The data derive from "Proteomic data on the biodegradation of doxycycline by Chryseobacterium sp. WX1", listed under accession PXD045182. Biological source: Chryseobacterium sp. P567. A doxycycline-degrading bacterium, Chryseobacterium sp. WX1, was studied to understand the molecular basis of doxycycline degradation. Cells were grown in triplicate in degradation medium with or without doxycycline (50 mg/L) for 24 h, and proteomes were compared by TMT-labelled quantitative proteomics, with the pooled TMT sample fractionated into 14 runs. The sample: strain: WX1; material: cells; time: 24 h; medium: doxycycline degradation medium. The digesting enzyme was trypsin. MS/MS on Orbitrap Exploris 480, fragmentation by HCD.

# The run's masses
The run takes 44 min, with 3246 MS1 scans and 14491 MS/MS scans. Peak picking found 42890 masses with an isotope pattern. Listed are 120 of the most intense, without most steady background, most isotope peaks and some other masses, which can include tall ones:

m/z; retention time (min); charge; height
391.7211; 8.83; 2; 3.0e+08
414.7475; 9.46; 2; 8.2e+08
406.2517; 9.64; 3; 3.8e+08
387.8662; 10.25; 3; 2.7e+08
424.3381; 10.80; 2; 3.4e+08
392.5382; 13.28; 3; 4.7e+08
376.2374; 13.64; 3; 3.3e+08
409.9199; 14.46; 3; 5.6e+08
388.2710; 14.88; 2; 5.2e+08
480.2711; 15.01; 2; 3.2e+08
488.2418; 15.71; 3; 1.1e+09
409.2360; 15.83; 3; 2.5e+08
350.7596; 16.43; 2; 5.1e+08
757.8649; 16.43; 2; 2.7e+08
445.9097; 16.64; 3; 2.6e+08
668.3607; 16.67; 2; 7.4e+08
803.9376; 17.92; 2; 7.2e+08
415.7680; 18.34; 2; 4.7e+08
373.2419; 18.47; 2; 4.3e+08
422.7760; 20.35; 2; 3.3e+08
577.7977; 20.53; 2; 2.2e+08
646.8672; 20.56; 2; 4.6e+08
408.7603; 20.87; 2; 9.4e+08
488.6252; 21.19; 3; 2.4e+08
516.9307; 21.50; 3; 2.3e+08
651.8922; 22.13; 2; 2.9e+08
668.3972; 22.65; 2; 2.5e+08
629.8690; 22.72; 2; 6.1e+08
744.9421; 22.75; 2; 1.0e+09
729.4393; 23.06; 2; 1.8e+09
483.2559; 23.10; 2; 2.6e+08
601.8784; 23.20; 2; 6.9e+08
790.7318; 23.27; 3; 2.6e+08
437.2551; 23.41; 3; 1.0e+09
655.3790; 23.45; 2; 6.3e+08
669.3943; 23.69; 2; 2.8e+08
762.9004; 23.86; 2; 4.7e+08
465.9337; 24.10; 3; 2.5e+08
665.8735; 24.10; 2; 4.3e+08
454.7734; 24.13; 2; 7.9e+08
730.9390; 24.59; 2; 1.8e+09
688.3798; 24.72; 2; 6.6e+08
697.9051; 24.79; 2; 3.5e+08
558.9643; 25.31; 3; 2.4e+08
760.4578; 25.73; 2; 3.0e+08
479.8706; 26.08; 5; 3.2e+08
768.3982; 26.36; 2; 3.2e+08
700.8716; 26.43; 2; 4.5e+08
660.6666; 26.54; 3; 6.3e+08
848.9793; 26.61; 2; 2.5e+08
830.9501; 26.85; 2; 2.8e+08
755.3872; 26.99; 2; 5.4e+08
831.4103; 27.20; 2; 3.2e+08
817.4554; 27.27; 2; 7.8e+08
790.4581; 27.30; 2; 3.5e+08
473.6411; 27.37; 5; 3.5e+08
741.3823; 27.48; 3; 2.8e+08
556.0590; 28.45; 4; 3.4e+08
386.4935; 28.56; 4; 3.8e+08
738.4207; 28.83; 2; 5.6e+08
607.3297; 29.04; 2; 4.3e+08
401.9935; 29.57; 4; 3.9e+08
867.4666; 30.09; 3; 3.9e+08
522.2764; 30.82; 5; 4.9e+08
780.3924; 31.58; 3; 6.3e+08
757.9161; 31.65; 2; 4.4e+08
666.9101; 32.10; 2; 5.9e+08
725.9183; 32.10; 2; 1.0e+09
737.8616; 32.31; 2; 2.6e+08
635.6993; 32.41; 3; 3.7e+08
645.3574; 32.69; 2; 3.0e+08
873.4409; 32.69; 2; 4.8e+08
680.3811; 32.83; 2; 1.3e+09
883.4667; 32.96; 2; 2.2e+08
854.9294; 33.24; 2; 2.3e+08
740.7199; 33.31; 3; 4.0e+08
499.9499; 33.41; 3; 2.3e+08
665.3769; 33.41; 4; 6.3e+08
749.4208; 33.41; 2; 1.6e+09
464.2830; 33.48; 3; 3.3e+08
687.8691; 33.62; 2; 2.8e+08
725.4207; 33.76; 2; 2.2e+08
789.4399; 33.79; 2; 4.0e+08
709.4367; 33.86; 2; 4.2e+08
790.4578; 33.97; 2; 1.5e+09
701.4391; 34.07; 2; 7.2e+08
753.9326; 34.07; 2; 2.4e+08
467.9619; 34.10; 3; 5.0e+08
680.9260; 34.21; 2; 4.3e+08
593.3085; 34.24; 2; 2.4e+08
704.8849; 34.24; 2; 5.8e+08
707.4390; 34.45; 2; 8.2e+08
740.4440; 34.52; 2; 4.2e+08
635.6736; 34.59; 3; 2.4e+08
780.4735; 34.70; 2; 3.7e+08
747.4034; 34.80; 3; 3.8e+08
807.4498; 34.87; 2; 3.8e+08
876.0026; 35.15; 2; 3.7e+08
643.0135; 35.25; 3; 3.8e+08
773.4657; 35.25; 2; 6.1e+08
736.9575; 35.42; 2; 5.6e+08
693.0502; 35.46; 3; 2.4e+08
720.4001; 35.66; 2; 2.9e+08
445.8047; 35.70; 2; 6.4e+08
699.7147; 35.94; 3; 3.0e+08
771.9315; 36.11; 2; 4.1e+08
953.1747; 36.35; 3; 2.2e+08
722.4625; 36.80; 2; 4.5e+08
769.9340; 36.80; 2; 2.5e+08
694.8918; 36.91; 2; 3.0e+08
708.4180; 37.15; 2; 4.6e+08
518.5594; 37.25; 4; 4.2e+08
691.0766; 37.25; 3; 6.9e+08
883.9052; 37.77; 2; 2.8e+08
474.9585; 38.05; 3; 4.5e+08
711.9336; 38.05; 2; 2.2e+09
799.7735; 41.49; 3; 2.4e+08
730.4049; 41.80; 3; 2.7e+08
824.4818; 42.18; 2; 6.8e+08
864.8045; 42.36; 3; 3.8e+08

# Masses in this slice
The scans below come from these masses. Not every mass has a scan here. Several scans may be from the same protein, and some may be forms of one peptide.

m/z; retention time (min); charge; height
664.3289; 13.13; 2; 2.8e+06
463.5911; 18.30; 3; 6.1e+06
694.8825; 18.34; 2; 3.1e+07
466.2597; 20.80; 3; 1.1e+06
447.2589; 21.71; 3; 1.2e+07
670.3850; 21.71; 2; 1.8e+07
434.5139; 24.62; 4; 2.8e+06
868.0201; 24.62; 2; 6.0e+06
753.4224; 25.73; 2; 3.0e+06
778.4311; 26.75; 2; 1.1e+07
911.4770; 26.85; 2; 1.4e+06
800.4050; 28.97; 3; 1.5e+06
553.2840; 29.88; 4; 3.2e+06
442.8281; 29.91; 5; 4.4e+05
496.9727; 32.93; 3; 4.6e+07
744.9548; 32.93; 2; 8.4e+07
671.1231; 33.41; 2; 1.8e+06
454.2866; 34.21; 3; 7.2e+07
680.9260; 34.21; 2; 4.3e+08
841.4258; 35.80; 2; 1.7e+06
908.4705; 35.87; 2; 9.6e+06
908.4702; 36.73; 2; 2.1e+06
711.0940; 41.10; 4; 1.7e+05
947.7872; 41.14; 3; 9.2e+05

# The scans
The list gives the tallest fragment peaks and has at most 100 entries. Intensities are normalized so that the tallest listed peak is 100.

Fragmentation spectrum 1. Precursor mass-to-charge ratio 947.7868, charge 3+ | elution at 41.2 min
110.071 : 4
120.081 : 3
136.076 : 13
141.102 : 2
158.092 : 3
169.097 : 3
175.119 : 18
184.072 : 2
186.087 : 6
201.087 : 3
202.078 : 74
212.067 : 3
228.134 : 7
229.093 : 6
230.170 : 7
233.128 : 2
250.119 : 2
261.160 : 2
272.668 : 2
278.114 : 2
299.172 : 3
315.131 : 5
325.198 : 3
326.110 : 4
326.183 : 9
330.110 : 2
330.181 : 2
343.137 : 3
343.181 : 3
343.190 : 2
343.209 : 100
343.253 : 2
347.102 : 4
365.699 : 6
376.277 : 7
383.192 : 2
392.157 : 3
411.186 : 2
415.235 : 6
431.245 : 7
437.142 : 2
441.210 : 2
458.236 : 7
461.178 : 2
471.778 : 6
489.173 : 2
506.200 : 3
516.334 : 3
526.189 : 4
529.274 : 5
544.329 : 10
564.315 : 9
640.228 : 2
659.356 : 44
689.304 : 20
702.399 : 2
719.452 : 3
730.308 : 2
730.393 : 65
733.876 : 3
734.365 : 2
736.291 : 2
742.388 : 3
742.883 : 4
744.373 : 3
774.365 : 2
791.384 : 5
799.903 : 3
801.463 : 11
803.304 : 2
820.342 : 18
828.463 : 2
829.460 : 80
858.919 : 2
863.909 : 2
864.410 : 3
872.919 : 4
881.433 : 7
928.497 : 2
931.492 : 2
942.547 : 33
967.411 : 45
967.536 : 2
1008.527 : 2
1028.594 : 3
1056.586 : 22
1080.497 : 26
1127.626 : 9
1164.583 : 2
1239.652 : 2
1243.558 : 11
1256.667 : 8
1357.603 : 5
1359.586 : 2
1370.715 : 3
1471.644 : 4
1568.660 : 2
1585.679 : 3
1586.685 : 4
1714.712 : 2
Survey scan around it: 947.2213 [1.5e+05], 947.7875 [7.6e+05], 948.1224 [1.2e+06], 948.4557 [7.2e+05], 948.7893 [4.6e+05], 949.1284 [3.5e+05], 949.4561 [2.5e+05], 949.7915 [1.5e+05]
Call: [+229.1629]-NSIDAVLNAENNNYIFMC[+57.0215]ADPAR - 0.99
Source protein: Endolytic murein transglycosylase (mltG, A0A411DM23, Chryseobacterium indologenes)
Identified fragments: y_3 = 343.209; b_6 = 829.460; b_5 = 730.393; y_8 = 967.411; b_4 = 659.356; b_7 = 942.547; y_9 = 1080.497; b_8 = 1056.586; y_6 = 689.304; y_1 = 175.119; y_7 = 820.342; immonium Y = 136.076; y_10 = 1243.558; a_6 = 801.463; b_3 = 544.329; b_9 = 1127.626; y_3-NH3 = 326.183; b_10 = 1256.667; tag ion = 230.170; b_2 = 431.245; internal-LN = 228.134; y_4 = 458.236; internal-NA = 186.087; internal-NN = 229.093; y_5 = 529.274; internal-NAE = 315.131; y_11 = 1357.603; internal-C[+57.0215]AD = 347.102; y_13 isotope = 1586.685; y_12 = 1471.644; y_13 = 1585.679; internal-LNA = 299.172; internal-NNN = 343.137; y_3-H2O = 325.198; immonium F = 120.081; internal-NNY = 392.157; a_8 = 1028.594; y_1-NH3 = 158.092; a_3 = 516.334; internal-NNNY = 506.200; b_11 = 1370.715; internal-AE = 201.087; internal-PA = 169.097; b_10-NH3 = 1239.652; a_5 = 702.399; y_13-NH3 = 1568.660; internal-PA-CO = 141.102; internal-NY = 278.114; y_4-NH3 = 441.210; internal-IF = 261.160; internal-NY-CO = 250.119

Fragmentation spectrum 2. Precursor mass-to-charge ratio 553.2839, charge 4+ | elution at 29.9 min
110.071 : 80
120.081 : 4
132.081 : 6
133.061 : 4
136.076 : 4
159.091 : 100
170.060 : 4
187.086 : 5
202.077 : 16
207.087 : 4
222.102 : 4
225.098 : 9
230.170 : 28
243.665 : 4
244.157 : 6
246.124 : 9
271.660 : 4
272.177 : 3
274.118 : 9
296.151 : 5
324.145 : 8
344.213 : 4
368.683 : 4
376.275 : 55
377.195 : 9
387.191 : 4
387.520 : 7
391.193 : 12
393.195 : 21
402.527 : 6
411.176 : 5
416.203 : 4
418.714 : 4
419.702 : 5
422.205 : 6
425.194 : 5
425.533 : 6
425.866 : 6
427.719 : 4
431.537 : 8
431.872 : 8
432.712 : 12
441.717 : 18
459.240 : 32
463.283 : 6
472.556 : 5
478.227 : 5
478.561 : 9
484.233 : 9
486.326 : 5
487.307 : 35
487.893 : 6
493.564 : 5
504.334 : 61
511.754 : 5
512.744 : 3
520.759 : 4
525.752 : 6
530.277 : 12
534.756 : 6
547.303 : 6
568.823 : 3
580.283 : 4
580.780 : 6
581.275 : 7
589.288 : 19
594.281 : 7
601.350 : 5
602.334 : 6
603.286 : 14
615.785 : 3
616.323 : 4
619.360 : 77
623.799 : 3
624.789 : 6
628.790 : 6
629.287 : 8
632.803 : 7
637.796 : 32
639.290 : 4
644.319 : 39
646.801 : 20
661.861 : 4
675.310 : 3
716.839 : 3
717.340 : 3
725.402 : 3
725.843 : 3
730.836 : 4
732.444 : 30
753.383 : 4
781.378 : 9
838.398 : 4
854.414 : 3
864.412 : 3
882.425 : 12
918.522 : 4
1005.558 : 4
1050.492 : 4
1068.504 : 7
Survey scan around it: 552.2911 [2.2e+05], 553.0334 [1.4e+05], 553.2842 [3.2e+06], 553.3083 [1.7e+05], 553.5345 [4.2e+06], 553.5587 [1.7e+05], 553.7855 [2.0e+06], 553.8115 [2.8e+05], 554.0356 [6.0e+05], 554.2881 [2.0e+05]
Call: [+229.1629]-NDANHTWHSWLDQK[+229.1629] - 0.99
Source protein: Cytochrome C biogenesis protein CcsB (EU348_22100, A0A411DTT0, Chryseobacterium indologenes)
Identified fragments: immonium W = 159.091; immonium H = 110.071; y_3 = 619.360; y_2 = 504.334; y_1 = 376.275; b_4 = 644.319; y_2-NH3 = 487.307; b_9-H2O++ = 637.796; b_2 = 459.240; y_4 = 732.444; tag ion = 230.170; b_9++ = 646.801; b_6++ = 441.717; b_8++ = 603.286; b_3 = 530.277; b_5++ = 391.193; b_6-H2O++ = 432.712; b_6 = 882.425; internal-SW-CO = 246.124; internal-SW = 274.118; b_5 = 781.378; internal-HS = 225.098; internal-WH = 324.145; b_9+++ isotope = 431.872; b_9+++ = 431.537; b_8-H2O++ = 594.281; b_7 = 1068.504; y_2-NH3++ = 244.157; b_8+++ = 402.527; b_7++ = 534.756; b_7-H2O++ = 525.752; y_3-NH3 = 602.334; y_3-H2O = 601.350; b_10+++ = 493.564; internal-WH-CO = 296.151; y_2-H2O = 486.326; internal-WHS = 411.176; internal-HTW = 425.194; b_10-H2O++ = 730.836; y_5 = 918.522; b_1 = 344.213; internal-HS-H2O = 207.087; y_6 = 1005.558; b_7-H2O = 1050.492; a_5 = 753.383; a_4 = 616.323; b_6-H2O = 864.412

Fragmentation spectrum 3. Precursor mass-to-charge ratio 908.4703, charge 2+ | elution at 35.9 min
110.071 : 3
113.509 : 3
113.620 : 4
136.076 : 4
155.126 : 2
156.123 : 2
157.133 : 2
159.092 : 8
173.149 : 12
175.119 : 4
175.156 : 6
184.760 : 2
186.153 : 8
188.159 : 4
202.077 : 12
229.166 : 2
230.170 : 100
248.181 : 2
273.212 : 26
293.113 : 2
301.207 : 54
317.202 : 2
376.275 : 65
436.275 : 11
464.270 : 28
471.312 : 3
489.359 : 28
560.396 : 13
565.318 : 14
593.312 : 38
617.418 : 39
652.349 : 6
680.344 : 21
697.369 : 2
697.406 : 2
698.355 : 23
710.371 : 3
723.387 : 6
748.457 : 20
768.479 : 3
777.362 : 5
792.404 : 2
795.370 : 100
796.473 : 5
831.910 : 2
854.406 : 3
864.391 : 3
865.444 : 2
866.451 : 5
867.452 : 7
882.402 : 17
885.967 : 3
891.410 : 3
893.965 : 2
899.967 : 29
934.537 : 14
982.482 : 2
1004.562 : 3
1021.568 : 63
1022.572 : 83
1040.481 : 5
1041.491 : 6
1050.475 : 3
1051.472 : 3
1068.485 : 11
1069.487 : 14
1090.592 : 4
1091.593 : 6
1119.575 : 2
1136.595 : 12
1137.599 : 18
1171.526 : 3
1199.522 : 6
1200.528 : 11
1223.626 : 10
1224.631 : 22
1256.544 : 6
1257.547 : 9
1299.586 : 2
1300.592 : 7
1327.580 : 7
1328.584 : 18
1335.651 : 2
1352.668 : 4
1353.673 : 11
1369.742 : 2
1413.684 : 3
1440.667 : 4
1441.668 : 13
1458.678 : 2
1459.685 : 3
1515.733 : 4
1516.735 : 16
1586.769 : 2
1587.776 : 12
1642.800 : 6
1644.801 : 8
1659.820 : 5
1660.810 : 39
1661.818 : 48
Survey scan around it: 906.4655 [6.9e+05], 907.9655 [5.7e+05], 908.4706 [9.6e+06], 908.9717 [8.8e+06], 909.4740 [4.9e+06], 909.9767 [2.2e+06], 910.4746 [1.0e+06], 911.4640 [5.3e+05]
Call: [+229.1629]-AYESN[+0.9840]SWMGALK[+229.1629] - 0.99
Source protein: T9SS type A sorting domain-containing protein (EU348_21700, A0A411DTB4, Chryseobacterium indologenes)
Identified fragments: tag ion = 230.170; b_5 = 795.370; y_1 = 376.275; y_7 = 1021.568; b_1 = 301.207; y_4 = 617.418; b_3 = 593.312; b_2 = 464.270; y_2 = 489.359; a_1 = 273.212; b_4 = 680.344; y_5 = 748.457; b_6 = 882.402; y_6 = 934.537; a_3 = 565.318; b_7 isotope = 1069.487; y_3 = 560.396; y_8 = 1136.595; a_2 = 436.275; b_7 = 1068.485; y_9 = 1223.626; immonium W = 159.092; b_10 = 1327.580; b_8 = 1199.522; a_4 = 652.349; b_9 = 1256.544; a_7 = 1040.481; b_5-H2O = 777.362; immonium Y = 136.076; b_11 = 1440.667; y_10 = 1352.668; y_11 = 1515.733; b_7-H2O isotope = 1051.472; b_6-H2O = 864.391; b_7-H2O = 1050.475; a_6 = 854.406; a_8 = 1171.526; internal-YE = 293.113; y_8-NH3 = 1119.575; a_10 = 1299.586; y_10-NH3 = 1335.651

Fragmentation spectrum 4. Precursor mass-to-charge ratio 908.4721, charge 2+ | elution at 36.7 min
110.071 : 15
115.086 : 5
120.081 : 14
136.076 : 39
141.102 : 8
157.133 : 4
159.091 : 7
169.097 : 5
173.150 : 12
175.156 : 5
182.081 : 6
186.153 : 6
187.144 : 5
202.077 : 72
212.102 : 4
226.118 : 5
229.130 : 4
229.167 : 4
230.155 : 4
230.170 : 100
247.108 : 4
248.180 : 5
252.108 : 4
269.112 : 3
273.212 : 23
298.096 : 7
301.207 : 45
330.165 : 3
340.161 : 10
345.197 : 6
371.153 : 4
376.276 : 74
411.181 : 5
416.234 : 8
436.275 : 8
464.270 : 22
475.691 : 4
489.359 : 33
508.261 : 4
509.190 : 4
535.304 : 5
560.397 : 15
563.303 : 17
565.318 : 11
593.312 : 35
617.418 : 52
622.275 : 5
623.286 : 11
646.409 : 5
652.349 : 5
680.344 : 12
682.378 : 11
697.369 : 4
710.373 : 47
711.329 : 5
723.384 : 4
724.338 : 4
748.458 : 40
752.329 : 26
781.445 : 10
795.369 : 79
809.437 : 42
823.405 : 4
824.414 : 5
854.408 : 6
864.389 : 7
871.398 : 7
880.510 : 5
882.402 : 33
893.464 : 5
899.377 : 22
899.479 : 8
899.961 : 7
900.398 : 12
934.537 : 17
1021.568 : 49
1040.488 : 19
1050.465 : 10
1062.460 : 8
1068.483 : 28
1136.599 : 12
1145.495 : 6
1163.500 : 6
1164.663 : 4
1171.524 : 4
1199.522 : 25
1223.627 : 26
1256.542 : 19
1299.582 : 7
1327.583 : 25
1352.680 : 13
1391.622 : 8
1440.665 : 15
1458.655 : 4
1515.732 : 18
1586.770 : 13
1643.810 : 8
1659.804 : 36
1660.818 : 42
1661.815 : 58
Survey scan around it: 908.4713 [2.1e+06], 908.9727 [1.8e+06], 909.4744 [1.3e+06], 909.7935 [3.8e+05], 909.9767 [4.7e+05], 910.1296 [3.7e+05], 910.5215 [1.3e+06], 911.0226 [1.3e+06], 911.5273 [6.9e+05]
Same precursor as scan 3. Recurring here: scan 3's y_4, y_5, y_6, y_7, y_8, y_9, y_10 and y_11.
Call: [+229.1629]-AYESN[+0.9840]SWMGALK[+229.1629] - 0.99
Source protein: T9SS type A sorting domain-containing protein (EU348_21700, A0A411DTB4, Chryseobacterium indologenes)
Identified fragments: tag ion = 230.170; b_5 = 795.369; y_1 = 376.276; y_4 = 617.418; y_7 = 1021.568; b_1 = 301.207; y_5 = 748.458; immonium Y = 136.076; b_3 = 593.312; y_2 = 489.359; b_6 = 882.402; b_7 = 1068.483; y_9 = 1223.627; b_10 = 1327.583; b_8 = 1199.522; a_1 = 273.212; b_2 = 464.270; b_9 = 1256.542; a_7 = 1040.488; y_11 = 1515.732; y_6 = 934.537; y_3 = 560.397; b_11 = 1440.665; y_10 = 1352.680; b_4 = 680.344; y_8 = 1136.599; a_3 = 565.318; b_7-H2O = 1050.465; a_2 = 436.275; b_6-H2O = 864.389; immonium W = 159.091; a_10 = 1299.582; prec-NH3++ = 899.961; a_6 = 854.408; a_4 = 652.349; a_8 = 1171.524

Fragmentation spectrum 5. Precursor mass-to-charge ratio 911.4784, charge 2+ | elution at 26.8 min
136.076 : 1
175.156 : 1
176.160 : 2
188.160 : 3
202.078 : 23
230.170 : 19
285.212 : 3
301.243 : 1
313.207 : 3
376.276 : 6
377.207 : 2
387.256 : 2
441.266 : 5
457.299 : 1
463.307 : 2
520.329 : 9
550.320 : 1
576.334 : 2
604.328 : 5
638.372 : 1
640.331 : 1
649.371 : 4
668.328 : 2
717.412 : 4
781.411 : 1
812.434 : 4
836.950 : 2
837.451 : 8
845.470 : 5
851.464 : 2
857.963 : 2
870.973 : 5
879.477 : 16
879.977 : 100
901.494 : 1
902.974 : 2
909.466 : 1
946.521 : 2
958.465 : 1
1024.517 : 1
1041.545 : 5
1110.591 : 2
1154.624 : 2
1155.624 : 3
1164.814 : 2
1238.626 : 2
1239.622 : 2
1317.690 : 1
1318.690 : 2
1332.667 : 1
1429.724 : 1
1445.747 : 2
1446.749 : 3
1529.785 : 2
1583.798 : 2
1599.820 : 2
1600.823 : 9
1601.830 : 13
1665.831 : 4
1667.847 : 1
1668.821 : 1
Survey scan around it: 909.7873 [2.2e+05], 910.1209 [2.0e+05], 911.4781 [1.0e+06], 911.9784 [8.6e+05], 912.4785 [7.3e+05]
Call: [+229.1629]-M[+15.9949]QYLQTYEGSK[+229.1629] - 0.90
Source protein: Efflux transporter outer membrane subunit (EU348_06055, A0A411DKA8, Chryseobacterium indologenes)
Identified fragments: tag ion = 230.170; prec-CH4SO++ = 879.477; y_3 = 520.329; y_1 = 376.276; b_3-CH4SO = 604.328; b_5-CH4SO = 845.470; b_2-CH4SO = 441.266; y_7 = 1041.545; y_4 = 649.371; y_5 = 812.434; b_4-CH4SO = 717.412; y_8 isotope = 1155.624; y_10 isotope = 1446.749; y_2 = 463.307; y_8 = 1154.624; b_8-CH4SO isotope = 1239.622; b_6-CH4SO = 946.521; b_1 = 377.207; y_10 = 1445.747; b_8-CH4SO = 1238.626; b_3 = 668.328; immonium Y = 136.076; y_7-NH3 = 1024.517; b_4 = 781.411; a_3 = 640.331; b_5 = 909.466; y_9 = 1317.690

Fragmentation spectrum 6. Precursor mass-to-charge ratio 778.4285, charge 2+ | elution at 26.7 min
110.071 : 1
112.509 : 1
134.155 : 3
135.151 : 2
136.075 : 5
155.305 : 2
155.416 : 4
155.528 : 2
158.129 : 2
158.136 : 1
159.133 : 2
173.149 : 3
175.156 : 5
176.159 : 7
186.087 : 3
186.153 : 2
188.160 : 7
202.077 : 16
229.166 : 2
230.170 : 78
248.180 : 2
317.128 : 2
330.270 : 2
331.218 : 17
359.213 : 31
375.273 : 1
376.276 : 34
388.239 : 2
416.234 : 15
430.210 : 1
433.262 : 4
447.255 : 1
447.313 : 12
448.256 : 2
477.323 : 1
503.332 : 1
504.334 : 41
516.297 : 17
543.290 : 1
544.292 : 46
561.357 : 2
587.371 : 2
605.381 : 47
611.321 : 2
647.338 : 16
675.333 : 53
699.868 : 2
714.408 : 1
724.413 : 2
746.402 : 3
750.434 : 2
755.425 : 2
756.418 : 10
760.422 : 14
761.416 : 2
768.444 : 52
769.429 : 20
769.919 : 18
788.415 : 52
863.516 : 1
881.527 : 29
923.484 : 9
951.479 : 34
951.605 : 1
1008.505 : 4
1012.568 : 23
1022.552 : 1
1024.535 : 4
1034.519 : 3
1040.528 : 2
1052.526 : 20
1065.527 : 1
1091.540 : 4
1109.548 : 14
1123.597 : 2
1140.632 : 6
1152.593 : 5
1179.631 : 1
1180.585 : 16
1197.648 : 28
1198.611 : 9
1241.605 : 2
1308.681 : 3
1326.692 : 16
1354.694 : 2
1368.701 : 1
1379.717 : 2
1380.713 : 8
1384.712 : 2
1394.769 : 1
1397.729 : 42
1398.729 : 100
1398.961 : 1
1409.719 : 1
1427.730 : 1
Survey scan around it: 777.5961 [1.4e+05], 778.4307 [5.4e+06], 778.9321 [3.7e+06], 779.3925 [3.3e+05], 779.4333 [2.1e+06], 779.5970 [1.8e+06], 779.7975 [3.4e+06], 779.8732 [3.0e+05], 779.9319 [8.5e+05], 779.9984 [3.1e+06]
Call: [+229.1629]-EGQMLYTGAK[+229.1629] - 0.99
Source protein: Bacterial surface antigen (D15) domain-containing protein (EU348_06295, A0A411DKC7, Chryseobacterium indologenes)
Identified fragments: tag ion = 230.170; b_4 = 675.333; b_5 = 788.415; y_5 = 768.444; y_4 = 605.381; b_3 = 544.292; y_3 = 504.334; b_6 = 951.479; y_1 = 376.276; b_1 = 359.213; y_6 = 881.527; y_9 = 1197.648; y_7 = 1012.568; prec-H2O++ = 769.429; b_7 = 1052.526; prec-NH3++ = 769.919; a_1 = 331.218; a_3 = 516.297; b_9 = 1180.585; a_4 = 647.338; b_2 = 416.234; b_8 = 1109.548; a_5 = 760.422; y_2 = 447.313; a_6 = 923.484; y_8 = 1140.632; immonium Y = 136.075; a_9 = 1152.593; a_7 = 1024.535; b_8-H2O = 1091.540; b_7-H2O = 1034.519; internal-GQ = 186.087; y_4-H2O = 587.371; internal-GQM = 317.128; a_2 = 388.239; y_5-H2O = 750.434; y_8-NH3 = 1123.597; internal-GQML = 430.210; y_9-H2O = 1179.631; y_6-H2O = 863.516

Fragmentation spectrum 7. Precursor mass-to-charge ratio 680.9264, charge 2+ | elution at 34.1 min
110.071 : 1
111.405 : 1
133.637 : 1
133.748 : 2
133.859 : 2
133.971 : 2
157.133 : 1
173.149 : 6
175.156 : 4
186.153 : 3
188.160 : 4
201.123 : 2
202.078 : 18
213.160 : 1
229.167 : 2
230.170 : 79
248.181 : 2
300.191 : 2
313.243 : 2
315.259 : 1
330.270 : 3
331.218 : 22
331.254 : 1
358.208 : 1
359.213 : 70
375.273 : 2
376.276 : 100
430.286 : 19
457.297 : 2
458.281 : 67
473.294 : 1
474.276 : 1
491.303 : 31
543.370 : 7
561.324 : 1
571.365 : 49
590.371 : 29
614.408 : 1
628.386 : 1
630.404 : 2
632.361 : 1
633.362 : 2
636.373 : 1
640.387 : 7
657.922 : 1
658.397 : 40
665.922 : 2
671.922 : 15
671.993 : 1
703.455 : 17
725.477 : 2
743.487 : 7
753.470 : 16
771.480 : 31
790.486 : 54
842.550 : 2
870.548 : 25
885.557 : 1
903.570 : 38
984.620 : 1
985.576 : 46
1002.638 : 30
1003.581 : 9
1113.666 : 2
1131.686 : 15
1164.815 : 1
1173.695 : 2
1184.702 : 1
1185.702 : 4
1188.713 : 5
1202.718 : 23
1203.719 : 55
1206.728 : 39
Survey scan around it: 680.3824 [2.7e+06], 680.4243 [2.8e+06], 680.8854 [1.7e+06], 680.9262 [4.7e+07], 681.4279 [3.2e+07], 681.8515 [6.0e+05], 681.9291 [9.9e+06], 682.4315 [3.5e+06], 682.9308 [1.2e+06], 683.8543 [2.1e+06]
Call: [+229.1629]-EVISLVDK[+229.1629] - 0.99
Source protein: 2,3,4,5-tetrahydropyridine-2,6-dicarboxylate N-succinyltransferase (EU348_22280, A0A411DTN9, Chryseobacterium indologenes)
Identified fragments: y_1 = 376.276; tag ion = 230.170; b_1 = 359.213; b_2 = 458.281; y_5 = 790.486; b_3 = 571.365; b_7 = 985.576; b_4 = 658.397; y_6 = 903.570; y_2 = 491.303; b_5 = 771.480; y_7 = 1002.638; y_3 = 590.371; b_6 = 870.548; a_1 = 331.218; a_2 = 430.286; y_4 = 703.455; b_5-H2O = 753.470; prec-H2O++ = 671.922; b_4-H2O = 640.387; a_5 = 743.487; a_3 = 543.370; a_6 = 842.550; a_4 = 630.404; internal-VIS = 300.191; internal-IS = 201.123; y_2-NH3 = 474.276; y_6-H2O = 885.557; y_2-H2O = 473.294; y_7-H2O = 984.620; internal-VI = 213.160

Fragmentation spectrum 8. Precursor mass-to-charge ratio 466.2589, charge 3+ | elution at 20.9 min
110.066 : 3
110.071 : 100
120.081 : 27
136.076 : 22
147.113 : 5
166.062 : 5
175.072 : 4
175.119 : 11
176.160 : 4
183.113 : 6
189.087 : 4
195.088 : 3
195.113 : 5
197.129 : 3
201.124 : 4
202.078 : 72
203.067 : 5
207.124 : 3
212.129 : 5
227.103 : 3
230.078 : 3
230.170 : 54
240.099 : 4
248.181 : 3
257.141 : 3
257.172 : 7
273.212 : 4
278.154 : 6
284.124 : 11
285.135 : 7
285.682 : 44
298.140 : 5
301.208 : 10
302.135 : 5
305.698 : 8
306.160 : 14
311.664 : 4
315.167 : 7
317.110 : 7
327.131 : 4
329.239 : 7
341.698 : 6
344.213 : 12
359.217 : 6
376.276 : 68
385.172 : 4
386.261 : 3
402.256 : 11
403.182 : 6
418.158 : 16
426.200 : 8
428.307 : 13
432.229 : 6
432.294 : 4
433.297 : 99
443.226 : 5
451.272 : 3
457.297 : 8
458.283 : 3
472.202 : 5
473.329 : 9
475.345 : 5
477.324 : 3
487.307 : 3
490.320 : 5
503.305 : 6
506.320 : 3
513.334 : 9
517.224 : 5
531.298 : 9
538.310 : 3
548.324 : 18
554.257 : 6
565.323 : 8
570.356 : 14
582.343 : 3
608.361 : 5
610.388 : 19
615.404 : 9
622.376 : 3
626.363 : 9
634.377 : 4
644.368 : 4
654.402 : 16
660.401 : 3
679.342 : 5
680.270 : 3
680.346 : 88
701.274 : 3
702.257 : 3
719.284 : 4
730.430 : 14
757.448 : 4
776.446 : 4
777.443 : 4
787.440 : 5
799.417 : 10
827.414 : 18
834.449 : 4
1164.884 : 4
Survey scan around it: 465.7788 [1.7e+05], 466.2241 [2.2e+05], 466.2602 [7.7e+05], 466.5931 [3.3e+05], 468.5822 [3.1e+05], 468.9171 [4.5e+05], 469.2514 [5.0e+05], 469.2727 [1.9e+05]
Call: [+229.1629]-ATYDFHGK[+229.1629] - 0.99
Source protein: Cytochrome C biogenesis protein CcsB (EU348_22100, A0A411DTT0, Chryseobacterium indologenes)
Identified fragments: immonium H = 110.071; y_2 = 433.297; b_4 = 680.346; y_1 = 376.276; tag ion = 230.170; y_3++ = 285.682; immonium F = 120.081; immonium Y = 136.076; b_5 = 827.414; y_3 = 570.356; b_2 = 402.256; b_1 = 301.208; a_5 = 799.417; b_3 = 565.323; internal-FH = 285.135; y_5+++ = 278.154; y_4++ = 359.217; a_1 = 273.212; internal-FH-CO = 257.141; internal-HG = 195.088

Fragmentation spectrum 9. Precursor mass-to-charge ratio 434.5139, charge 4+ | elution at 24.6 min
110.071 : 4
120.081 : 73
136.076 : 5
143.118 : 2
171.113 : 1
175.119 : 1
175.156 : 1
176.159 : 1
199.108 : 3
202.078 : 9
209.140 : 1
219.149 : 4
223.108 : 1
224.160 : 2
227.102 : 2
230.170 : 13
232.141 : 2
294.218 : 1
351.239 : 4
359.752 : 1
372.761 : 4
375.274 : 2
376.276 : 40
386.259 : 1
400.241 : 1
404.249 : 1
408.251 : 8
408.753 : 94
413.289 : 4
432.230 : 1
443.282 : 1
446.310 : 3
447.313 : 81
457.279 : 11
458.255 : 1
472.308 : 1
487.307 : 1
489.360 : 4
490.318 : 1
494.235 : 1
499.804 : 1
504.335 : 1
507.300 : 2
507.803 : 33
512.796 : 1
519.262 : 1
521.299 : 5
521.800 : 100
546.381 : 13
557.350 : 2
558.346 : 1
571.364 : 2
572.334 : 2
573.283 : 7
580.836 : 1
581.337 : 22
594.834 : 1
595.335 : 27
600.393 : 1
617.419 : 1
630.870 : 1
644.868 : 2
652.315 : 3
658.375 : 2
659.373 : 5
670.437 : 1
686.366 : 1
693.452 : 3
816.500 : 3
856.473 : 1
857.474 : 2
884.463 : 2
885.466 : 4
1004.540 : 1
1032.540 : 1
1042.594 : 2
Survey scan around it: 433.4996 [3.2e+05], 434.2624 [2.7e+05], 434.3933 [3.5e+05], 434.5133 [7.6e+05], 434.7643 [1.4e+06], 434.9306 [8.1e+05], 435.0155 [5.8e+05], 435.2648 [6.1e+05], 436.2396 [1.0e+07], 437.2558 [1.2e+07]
Call: [+229.1629]-K[+229.1629]NDPEFVAK[+229.1629] - 0.99
Source protein: TROVE domain-containing protein (EU348_14645, A0A411DPQ4, Chryseobacterium indologenes)
Identified fragments: b_5++ = 521.800; b_3++ = 408.753; y_2 = 447.313; immonium F = 120.081; y_1 = 376.276; b_6++ = 595.335; y_3 = 546.381; tag ion = 230.170; b_4++ = 457.279; b_2++ = 351.239; internal-PE-CO = 199.108; b_3 = 816.500; y_4 = 693.452; b_5 = 1042.594; y_2++ = 224.160; internal-PE = 227.102; internal-VA-CO = 143.118; b_7++ = 644.868; b_3-NH3++ = 400.241; b_5-H2O++ = 512.796; b_1++ = 294.218; internal-VA = 171.113

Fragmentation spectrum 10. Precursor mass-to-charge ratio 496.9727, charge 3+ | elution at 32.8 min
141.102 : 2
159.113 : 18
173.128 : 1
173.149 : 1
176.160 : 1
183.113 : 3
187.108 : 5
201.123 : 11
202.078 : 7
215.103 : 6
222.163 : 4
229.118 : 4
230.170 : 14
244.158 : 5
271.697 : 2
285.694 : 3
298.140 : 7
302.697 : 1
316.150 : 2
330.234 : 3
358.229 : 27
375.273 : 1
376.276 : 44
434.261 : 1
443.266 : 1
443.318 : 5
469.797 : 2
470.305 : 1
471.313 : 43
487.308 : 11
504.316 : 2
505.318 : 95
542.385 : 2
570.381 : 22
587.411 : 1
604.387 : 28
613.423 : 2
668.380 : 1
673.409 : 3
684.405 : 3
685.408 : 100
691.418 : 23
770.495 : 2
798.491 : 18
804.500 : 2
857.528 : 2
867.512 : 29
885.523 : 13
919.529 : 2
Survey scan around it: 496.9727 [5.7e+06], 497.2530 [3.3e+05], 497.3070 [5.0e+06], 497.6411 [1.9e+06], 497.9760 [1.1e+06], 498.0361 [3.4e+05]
Call: [+229.1629]-QIVDLSVEK[+229.1629] - 0.99
Source protein: Cytochrome C biogenesis protein CcsB (EU348_22100, A0A411DTT0, Chryseobacterium indologenes)
Identified fragments: b_4 = 685.408; y_2 = 505.318; y_1 = 376.276; b_2 = 471.313; b_6-H2O = 867.512; y_3 = 604.387; b_1 = 358.229; y_4 = 691.418; b_3 = 570.381; internal-SV-CO = 159.113; b_5 = 798.491; tag ion = 230.170; b_6 = 885.523; y_2-H2O = 487.308; internal-LS = 201.123; internal-DLS-H2O = 298.140; internal-VD = 215.103; y_2-H2O++ = 244.158; internal-SV = 187.108; a_2 = 443.318; internal-DL = 229.118; y_4-H2O = 673.409; a_1 = 330.234; internal-LS-H2O = 183.113; y_6 = 919.529; a_5 = 770.495; a_6 = 857.528; a_3 = 542.385; internal-DLS = 316.150; y_5 = 804.500; y_3++ = 302.697; b_4-NH3 = 668.380; internal-LS-CO = 173.128

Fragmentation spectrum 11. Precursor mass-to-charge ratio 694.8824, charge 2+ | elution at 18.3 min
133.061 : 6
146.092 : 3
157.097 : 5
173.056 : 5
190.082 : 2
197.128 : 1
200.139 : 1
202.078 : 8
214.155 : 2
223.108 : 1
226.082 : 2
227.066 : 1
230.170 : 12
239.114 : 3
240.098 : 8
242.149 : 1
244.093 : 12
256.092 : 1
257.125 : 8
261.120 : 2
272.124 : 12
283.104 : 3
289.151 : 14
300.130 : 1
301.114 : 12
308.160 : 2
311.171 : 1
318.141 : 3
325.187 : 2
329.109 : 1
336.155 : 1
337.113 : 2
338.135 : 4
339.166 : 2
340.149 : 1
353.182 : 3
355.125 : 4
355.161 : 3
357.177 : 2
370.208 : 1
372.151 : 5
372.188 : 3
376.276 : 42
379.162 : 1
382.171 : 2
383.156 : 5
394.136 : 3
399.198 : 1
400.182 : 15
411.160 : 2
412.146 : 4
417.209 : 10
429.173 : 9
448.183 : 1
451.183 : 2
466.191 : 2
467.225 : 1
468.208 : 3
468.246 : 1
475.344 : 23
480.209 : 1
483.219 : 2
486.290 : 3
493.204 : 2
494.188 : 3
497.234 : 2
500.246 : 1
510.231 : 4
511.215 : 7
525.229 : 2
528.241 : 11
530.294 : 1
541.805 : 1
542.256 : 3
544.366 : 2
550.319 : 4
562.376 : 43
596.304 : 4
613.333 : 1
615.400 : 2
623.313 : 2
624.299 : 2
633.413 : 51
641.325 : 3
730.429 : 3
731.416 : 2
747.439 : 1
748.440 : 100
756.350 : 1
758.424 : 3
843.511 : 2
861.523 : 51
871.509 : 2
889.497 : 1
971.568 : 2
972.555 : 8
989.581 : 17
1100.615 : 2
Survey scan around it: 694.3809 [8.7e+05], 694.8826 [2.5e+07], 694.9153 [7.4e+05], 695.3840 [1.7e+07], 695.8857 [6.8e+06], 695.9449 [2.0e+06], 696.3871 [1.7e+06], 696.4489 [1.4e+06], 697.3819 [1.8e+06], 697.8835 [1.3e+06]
Call: VGDQQIDASVK[+229.1629] - 0.99
Source protein: ATP synthase subunit delta (atpH, A0AAJ1R441, Chryseobacterium gambrini)
Identified fragments: y_5 = 748.440; y_6 = 861.523; y_4 = 633.413; y_3 = 562.376; y_1 = 376.276; y_2 = 475.344; y_7 = 989.581; b_4 = 400.182; internal-DQ = 244.093; b_3 = 272.124; tag ion = 230.170; internal-GDQ = 301.114; b_5 = 528.241; internal-GDQQ = 429.173; y_7-NH3 = 972.555; internal-QQ = 257.125; b_5-NH3 = 511.215; b_2 = 157.097; b_4-NH3 = 383.156; internal-DQQ = 372.151; internal-GD = 173.056; b_5-H2O = 510.231; y_8-H2O++ = 550.319; y_5-H2O = 730.429; a_4 = 372.188; b_6 = 641.325; y_7-H2O++ = 486.290; y_7-H2O = 971.568; y_8-NH3 = 1100.615; y_6-H2O = 843.511; b_6-NH3 = 624.299; b_4-H2O = 382.171; internal-QI-CO = 214.155; b_6-H2O = 623.313; y_4-H2O = 615.400; internal-QID = 357.177; y_5-NH3 = 731.416; y_3-H2O = 544.366; a_6 = 613.333; internal-QI = 242.149; a_5 = 500.246; internal-QQI = 370.208; b_7 = 756.350

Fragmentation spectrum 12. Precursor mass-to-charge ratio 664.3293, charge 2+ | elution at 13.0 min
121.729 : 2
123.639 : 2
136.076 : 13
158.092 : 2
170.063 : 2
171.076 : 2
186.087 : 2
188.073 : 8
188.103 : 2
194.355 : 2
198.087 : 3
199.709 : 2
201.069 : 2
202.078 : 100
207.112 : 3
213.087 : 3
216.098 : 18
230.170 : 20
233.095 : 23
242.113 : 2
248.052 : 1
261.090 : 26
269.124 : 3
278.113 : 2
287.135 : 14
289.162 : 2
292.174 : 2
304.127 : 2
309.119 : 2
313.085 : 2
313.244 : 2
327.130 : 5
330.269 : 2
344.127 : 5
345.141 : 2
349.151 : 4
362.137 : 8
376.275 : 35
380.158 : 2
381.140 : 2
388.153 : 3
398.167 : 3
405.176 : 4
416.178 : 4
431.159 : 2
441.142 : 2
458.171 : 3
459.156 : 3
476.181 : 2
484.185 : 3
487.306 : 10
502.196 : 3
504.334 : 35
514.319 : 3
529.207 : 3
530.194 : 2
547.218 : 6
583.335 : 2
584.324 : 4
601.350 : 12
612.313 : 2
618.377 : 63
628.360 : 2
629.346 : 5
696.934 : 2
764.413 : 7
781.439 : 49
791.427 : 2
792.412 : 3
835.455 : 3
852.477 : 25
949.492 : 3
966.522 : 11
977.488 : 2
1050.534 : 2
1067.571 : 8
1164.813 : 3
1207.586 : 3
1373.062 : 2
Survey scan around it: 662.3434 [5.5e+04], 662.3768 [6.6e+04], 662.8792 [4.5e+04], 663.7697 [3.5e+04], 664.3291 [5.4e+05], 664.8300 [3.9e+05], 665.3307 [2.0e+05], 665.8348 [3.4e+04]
Call: METNAYNQK[+229.1629] - 0.99
Source protein: Uncharacterized protein (EG352_19655, A0A1Z3W8G5, Chryseobacterium indologenes)
Identified fragments: y_3 = 618.377; y_4 = 781.439; y_1 = 376.275; y_2 = 504.334; b_2 = 261.090; y_5 = 852.477; a_2 = 233.095; tag ion = 230.170; internal-TN = 216.098; internal-TNA = 287.135; immonium Y = 136.076; y_3-NH3 = 601.350; y_6 = 966.522; y_2-NH3 = 487.306; b_3 = 362.137; y_7 = 1067.571; y_4-NH3 = 764.413; b_5 = 547.218; b_3-H2O = 344.127; internal-ETN-H2O = 327.130; internal-ETNA = 416.178; internal-NAY = 349.151; y_5-NH3 = 835.455; y_6-NH3 = 949.492; b_5-H2O = 529.207; internal-TN-H2O = 198.087; b_4-NH3 = 459.156; internal-TNA-H2O = 269.124; b_4-H2O = 458.171; internal-NA = 186.087; y_7-NH3 = 1050.534; internal-NA-CO = 158.092; internal-TN-CO = 188.103; internal-ETN = 345.141; internal-YN = 278.113; b_4 = 476.181; b_5-NH3 = 530.194

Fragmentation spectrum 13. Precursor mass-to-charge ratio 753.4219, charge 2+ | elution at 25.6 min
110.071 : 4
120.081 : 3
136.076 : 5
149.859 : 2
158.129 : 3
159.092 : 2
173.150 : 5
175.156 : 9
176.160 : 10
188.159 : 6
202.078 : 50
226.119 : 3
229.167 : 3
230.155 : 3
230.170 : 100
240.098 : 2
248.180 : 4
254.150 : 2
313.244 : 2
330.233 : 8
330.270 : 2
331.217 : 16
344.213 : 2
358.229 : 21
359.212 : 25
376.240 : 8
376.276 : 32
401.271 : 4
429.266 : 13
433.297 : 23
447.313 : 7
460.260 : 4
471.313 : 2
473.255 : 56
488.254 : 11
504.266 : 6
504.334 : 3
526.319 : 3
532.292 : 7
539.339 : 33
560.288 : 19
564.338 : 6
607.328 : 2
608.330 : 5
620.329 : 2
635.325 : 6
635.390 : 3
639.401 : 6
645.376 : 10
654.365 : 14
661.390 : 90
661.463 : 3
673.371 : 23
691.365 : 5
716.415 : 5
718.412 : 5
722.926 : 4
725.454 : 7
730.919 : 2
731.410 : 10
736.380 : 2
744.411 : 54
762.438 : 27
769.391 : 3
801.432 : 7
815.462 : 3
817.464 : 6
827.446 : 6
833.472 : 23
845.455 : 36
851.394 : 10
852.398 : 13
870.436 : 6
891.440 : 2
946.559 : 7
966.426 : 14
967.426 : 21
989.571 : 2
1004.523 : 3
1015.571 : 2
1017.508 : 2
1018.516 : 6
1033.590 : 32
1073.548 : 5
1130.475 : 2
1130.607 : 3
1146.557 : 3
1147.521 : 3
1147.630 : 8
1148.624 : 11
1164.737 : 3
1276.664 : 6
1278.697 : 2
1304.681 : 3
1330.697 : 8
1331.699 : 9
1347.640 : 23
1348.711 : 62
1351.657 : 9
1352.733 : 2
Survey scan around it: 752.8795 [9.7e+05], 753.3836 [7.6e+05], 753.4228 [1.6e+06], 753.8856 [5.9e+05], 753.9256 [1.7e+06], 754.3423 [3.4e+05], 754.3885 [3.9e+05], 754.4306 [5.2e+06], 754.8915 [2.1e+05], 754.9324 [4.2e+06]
Call: [+229.1629]-QN[+0.9840]SLATPMGK[+229.1629] - 0.80 or [+229.1629]-Q[+0.9840]NSLATPMGK[+229.1629] - 0.15
Source protein: Cytochrome C biogenesis protein CcsB (EU348_22100, A0A411DTT0, Chryseobacterium indologenes)
Identified fragments for the leading candidate: tag ion = 230.170; y_4 = 661.390; b_2 = 473.255; b_5 = 744.411; b_6 = 845.455; y_8 = 1033.590; y_1 = 376.276; y_5 = 762.438; y_6 = 833.472; y_2 = 433.297; b_4 = 673.371; b_1 = 358.229; b_3 = 560.288; y_9 = 1148.624; a_4 = 645.376; a_1 = 330.233; a_3 = 532.292; y_7 = 946.559; b_6-H2O = 827.446; a_6 = 817.464; y_3 = 564.338; b_8 = 1073.548; a_5 = 716.415; y_9-H2O = 1130.607; y_6-H2O = 815.462; y_8-H2O = 1015.571

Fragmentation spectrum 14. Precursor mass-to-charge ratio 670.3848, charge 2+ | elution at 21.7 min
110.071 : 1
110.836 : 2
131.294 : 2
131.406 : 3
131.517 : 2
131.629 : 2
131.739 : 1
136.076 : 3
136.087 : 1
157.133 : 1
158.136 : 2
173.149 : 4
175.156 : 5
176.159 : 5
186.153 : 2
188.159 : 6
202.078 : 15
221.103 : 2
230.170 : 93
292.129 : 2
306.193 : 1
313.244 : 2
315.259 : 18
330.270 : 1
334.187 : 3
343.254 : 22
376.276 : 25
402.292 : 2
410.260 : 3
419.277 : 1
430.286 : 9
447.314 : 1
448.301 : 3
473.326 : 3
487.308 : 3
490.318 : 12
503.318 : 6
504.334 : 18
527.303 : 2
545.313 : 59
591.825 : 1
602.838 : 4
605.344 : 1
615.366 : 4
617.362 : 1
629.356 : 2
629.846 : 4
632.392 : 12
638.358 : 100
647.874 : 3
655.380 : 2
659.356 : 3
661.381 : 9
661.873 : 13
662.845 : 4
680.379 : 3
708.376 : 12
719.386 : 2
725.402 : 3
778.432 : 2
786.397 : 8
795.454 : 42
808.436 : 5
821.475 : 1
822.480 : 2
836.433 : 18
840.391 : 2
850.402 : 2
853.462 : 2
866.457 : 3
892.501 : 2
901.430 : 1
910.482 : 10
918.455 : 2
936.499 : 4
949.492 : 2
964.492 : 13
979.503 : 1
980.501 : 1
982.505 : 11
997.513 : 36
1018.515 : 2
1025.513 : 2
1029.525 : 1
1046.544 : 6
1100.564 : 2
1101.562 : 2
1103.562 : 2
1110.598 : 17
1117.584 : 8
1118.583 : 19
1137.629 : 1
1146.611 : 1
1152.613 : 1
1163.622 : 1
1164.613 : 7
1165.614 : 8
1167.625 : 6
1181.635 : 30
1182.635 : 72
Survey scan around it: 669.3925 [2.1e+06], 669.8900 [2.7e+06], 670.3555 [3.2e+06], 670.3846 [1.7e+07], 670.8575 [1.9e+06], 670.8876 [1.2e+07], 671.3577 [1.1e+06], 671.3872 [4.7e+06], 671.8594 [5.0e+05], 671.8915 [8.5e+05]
Call: [+229.1629]-LSDYQQK[+229.1629] - 0.95
Source protein: Cytochrome C biogenesis protein CcsB (EU348_22100, A0A411DTT0, Chryseobacterium indologenes)
Identified fragments: tag ion = 230.170; b_3 = 545.313; y_4 = 795.454; y_6 = 997.513; y_1 = 376.276; b_1 = 343.254; y_2 = 504.334; a_1 = 315.259; b_5 = 836.433; prec-NH3++ = 661.873; b_6 = 964.492; y_3 = 632.392; b_4 = 708.376; y_5 = 910.482; prec-H2O++ = 661.381; b_2 = 430.286; a_5 = 808.436; y_3-NH3 = 615.366; a_6 = 936.499; immonium Y = 136.076; a_4 = 680.379; y_2-NH3 = 487.308; y_4-NH3 = 778.432; b_3-H2O = 527.303; a_2 = 402.292; y_6-H2O isotope = 980.501; y_6-H2O = 979.503

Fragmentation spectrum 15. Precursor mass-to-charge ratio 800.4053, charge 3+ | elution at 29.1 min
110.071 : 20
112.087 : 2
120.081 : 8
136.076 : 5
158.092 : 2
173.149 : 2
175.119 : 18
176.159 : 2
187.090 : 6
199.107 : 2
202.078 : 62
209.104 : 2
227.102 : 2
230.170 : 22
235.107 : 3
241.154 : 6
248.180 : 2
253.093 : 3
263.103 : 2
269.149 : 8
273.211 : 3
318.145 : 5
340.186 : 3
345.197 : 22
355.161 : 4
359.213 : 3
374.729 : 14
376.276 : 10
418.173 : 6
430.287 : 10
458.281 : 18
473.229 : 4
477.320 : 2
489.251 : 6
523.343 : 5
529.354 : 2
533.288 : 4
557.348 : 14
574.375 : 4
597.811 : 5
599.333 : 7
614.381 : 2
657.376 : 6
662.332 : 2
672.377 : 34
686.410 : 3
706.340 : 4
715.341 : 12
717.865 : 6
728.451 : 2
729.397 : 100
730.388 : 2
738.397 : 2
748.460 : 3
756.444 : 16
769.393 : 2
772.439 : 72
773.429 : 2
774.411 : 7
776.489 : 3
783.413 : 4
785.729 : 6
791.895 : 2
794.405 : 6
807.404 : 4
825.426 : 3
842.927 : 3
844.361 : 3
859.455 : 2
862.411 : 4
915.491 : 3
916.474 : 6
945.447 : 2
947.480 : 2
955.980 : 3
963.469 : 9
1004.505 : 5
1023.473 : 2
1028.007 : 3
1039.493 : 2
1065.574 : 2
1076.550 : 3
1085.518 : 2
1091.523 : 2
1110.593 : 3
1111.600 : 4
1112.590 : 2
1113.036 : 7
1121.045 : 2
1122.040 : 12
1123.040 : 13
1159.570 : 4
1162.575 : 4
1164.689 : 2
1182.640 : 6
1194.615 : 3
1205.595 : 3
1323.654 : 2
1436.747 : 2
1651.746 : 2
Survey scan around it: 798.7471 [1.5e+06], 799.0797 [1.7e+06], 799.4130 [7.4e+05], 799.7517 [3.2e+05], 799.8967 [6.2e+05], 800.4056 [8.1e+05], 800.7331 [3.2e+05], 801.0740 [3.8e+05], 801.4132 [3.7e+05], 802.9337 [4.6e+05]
Call: [+229.1629]-DGSPEFTLEETTDK[+229.1629]TDR - 0.99
Source protein: Chaperone protein HtpG (htpG, A0A411DU22, Chryseobacterium indologenes)
Identified fragments: tag ion = 230.170; b_1 = 345.197; y_1 = 175.119; y_4++ = 374.729; b_5 = 715.341; b_7 = 963.469; immonium F = 120.081; b_16++ = 1113.036; b_3 = 489.251; prec-H2O+++ = 794.405; y_8++ = 597.811; y_7++ = 533.288; b_6 = 862.411; y_12++ = 842.927; y_8 = 1194.615; y_14++ = 955.980; y_16++ = 1028.007; b_9 = 1205.595; y_4 = 748.460; b_8 = 1076.550; y_9 = 1323.654; y_9++ = 662.332; y_1-NH3 = 158.092; y_10 = 1436.747; b_7-H2O = 945.447; b_13 = 1651.746; y_7 = 1065.574; y_11++ = 769.393; y_14-NH3++ = 947.480; immonium R-NH3 = 112.087

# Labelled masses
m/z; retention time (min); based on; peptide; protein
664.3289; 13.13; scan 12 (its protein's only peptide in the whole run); METNAYNQK[+229.1629]; Uncharacterized protein (A0A1Z3W8G5) (rests on one peptide)
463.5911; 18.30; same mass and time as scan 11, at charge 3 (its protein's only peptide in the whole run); VGDQQIDASVK[+229.1629]; atpH (rests on one peptide)
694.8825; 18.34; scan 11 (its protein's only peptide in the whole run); VGDQQIDASVK[+229.1629]; atpH (rests on one peptide)
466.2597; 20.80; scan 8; [+229.1629]-ATYDFHGK[+229.1629]; Cytochrome C biogenesis protein CcsB (A0A411DTT0)
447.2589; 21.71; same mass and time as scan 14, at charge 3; [+229.1629]-LSDYQQK[+229.1629]; Cytochrome C biogenesis protein CcsB (A0A411DTT0)
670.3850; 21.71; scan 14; [+229.1629]-LSDYQQK[+229.1629]; Cytochrome C biogenesis protein CcsB (A0A411DTT0)
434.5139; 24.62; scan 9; [+229.1629]-K[+229.1629]NDPEFVAK[+229.1629]; TROVE domain-containing protein (A0A411DPQ4)
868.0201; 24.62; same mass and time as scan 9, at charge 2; [+229.1629]-K[+229.1629]NDPEFVAK[+229.1629]; TROVE domain-containing protein (A0A411DPQ4)
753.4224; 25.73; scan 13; [+229.1629]-QN[+0.9840]SLATPMGK[+229.1629] (site uncertain); Cytochrome C biogenesis protein CcsB (A0A411DTT0)
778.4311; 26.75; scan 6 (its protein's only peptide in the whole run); [+229.1629]-EGQMLYTGAK[+229.1629]; Bacterial surface antigen (D15) domain-containing protein (A0A411DKC7) (rests on one peptide)
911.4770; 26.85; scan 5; [+229.1629]-M[+15.9949]QYLQTYEGSK[+229.1629]; Efflux transporter outer membrane subunit (A0A411DKA8)
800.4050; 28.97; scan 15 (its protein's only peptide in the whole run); [+229.1629]-DGSPEFTLEETTDK[+229.1629]TDR; htpG (rests on one peptide)
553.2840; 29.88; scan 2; [+229.1629]-NDANHTWHSWLDQK[+229.1629]; Cytochrome C biogenesis protein CcsB (A0A411DTT0)
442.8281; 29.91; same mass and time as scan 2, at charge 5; [+229.1629]-NDANHTWHSWLDQK[+229.1629]; Cytochrome C biogenesis protein CcsB (A0A411DTT0)
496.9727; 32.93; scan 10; [+229.1629]-QIVDLSVEK[+229.1629]; Cytochrome C biogenesis protein CcsB (A0A411DTT0)
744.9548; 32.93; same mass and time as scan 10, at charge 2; [+229.1629]-QIVDLSVEK[+229.1629]; Cytochrome C biogenesis protein CcsB (A0A411DTT0)
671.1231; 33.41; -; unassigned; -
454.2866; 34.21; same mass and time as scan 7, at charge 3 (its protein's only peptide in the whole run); [+229.1629]-EVISLVDK[+229.1629]; 2,3,4,5-tetrahydropyridine-2,6-dicarboxylate N-succinyltransferase (A0A411DTN9) (rests on one peptide)
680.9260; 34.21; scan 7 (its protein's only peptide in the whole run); [+229.1629]-EVISLVDK[+229.1629]; 2,3,4,5-tetrahydropyridine-2,6-dicarboxylate N-succinyltransferase (A0A411DTN9) (rests on one peptide)
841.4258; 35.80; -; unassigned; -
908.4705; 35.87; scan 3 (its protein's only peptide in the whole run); [+229.1629]-AYESN[+0.9840]SWMGALK[+229.1629]; T9SS type A sorting domain-containing protein (A0A411DTB4) (rests on one peptide)
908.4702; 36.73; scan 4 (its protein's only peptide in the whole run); [+229.1629]-AYESN[+0.9840]SWMGALK[+229.1629]; T9SS type A sorting domain-containing protein (A0A411DTB4) (rests on one peptide)
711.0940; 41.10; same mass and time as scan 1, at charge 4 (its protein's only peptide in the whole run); [+229.1629]-NSIDAVLNAENNNYIFMC[+57.0215]ADPAR; mltG (rests on one peptide)
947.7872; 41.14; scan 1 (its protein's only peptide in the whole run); [+229.1629]-NSIDAVLNAENNNYIFMC[+57.0215]ADPAR; mltG (rests on one peptide)

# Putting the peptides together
- Scans 2, 8, 10, 13 and 14: 5 peptides of Cytochrome C biogenesis protein CcsB (EU348_22100, A0A411DTT0, Chryseobacterium indologenes). These scans cover residues 151-158, 313-321, 519-528, 701-714 and 751-757 of its 1089 residues.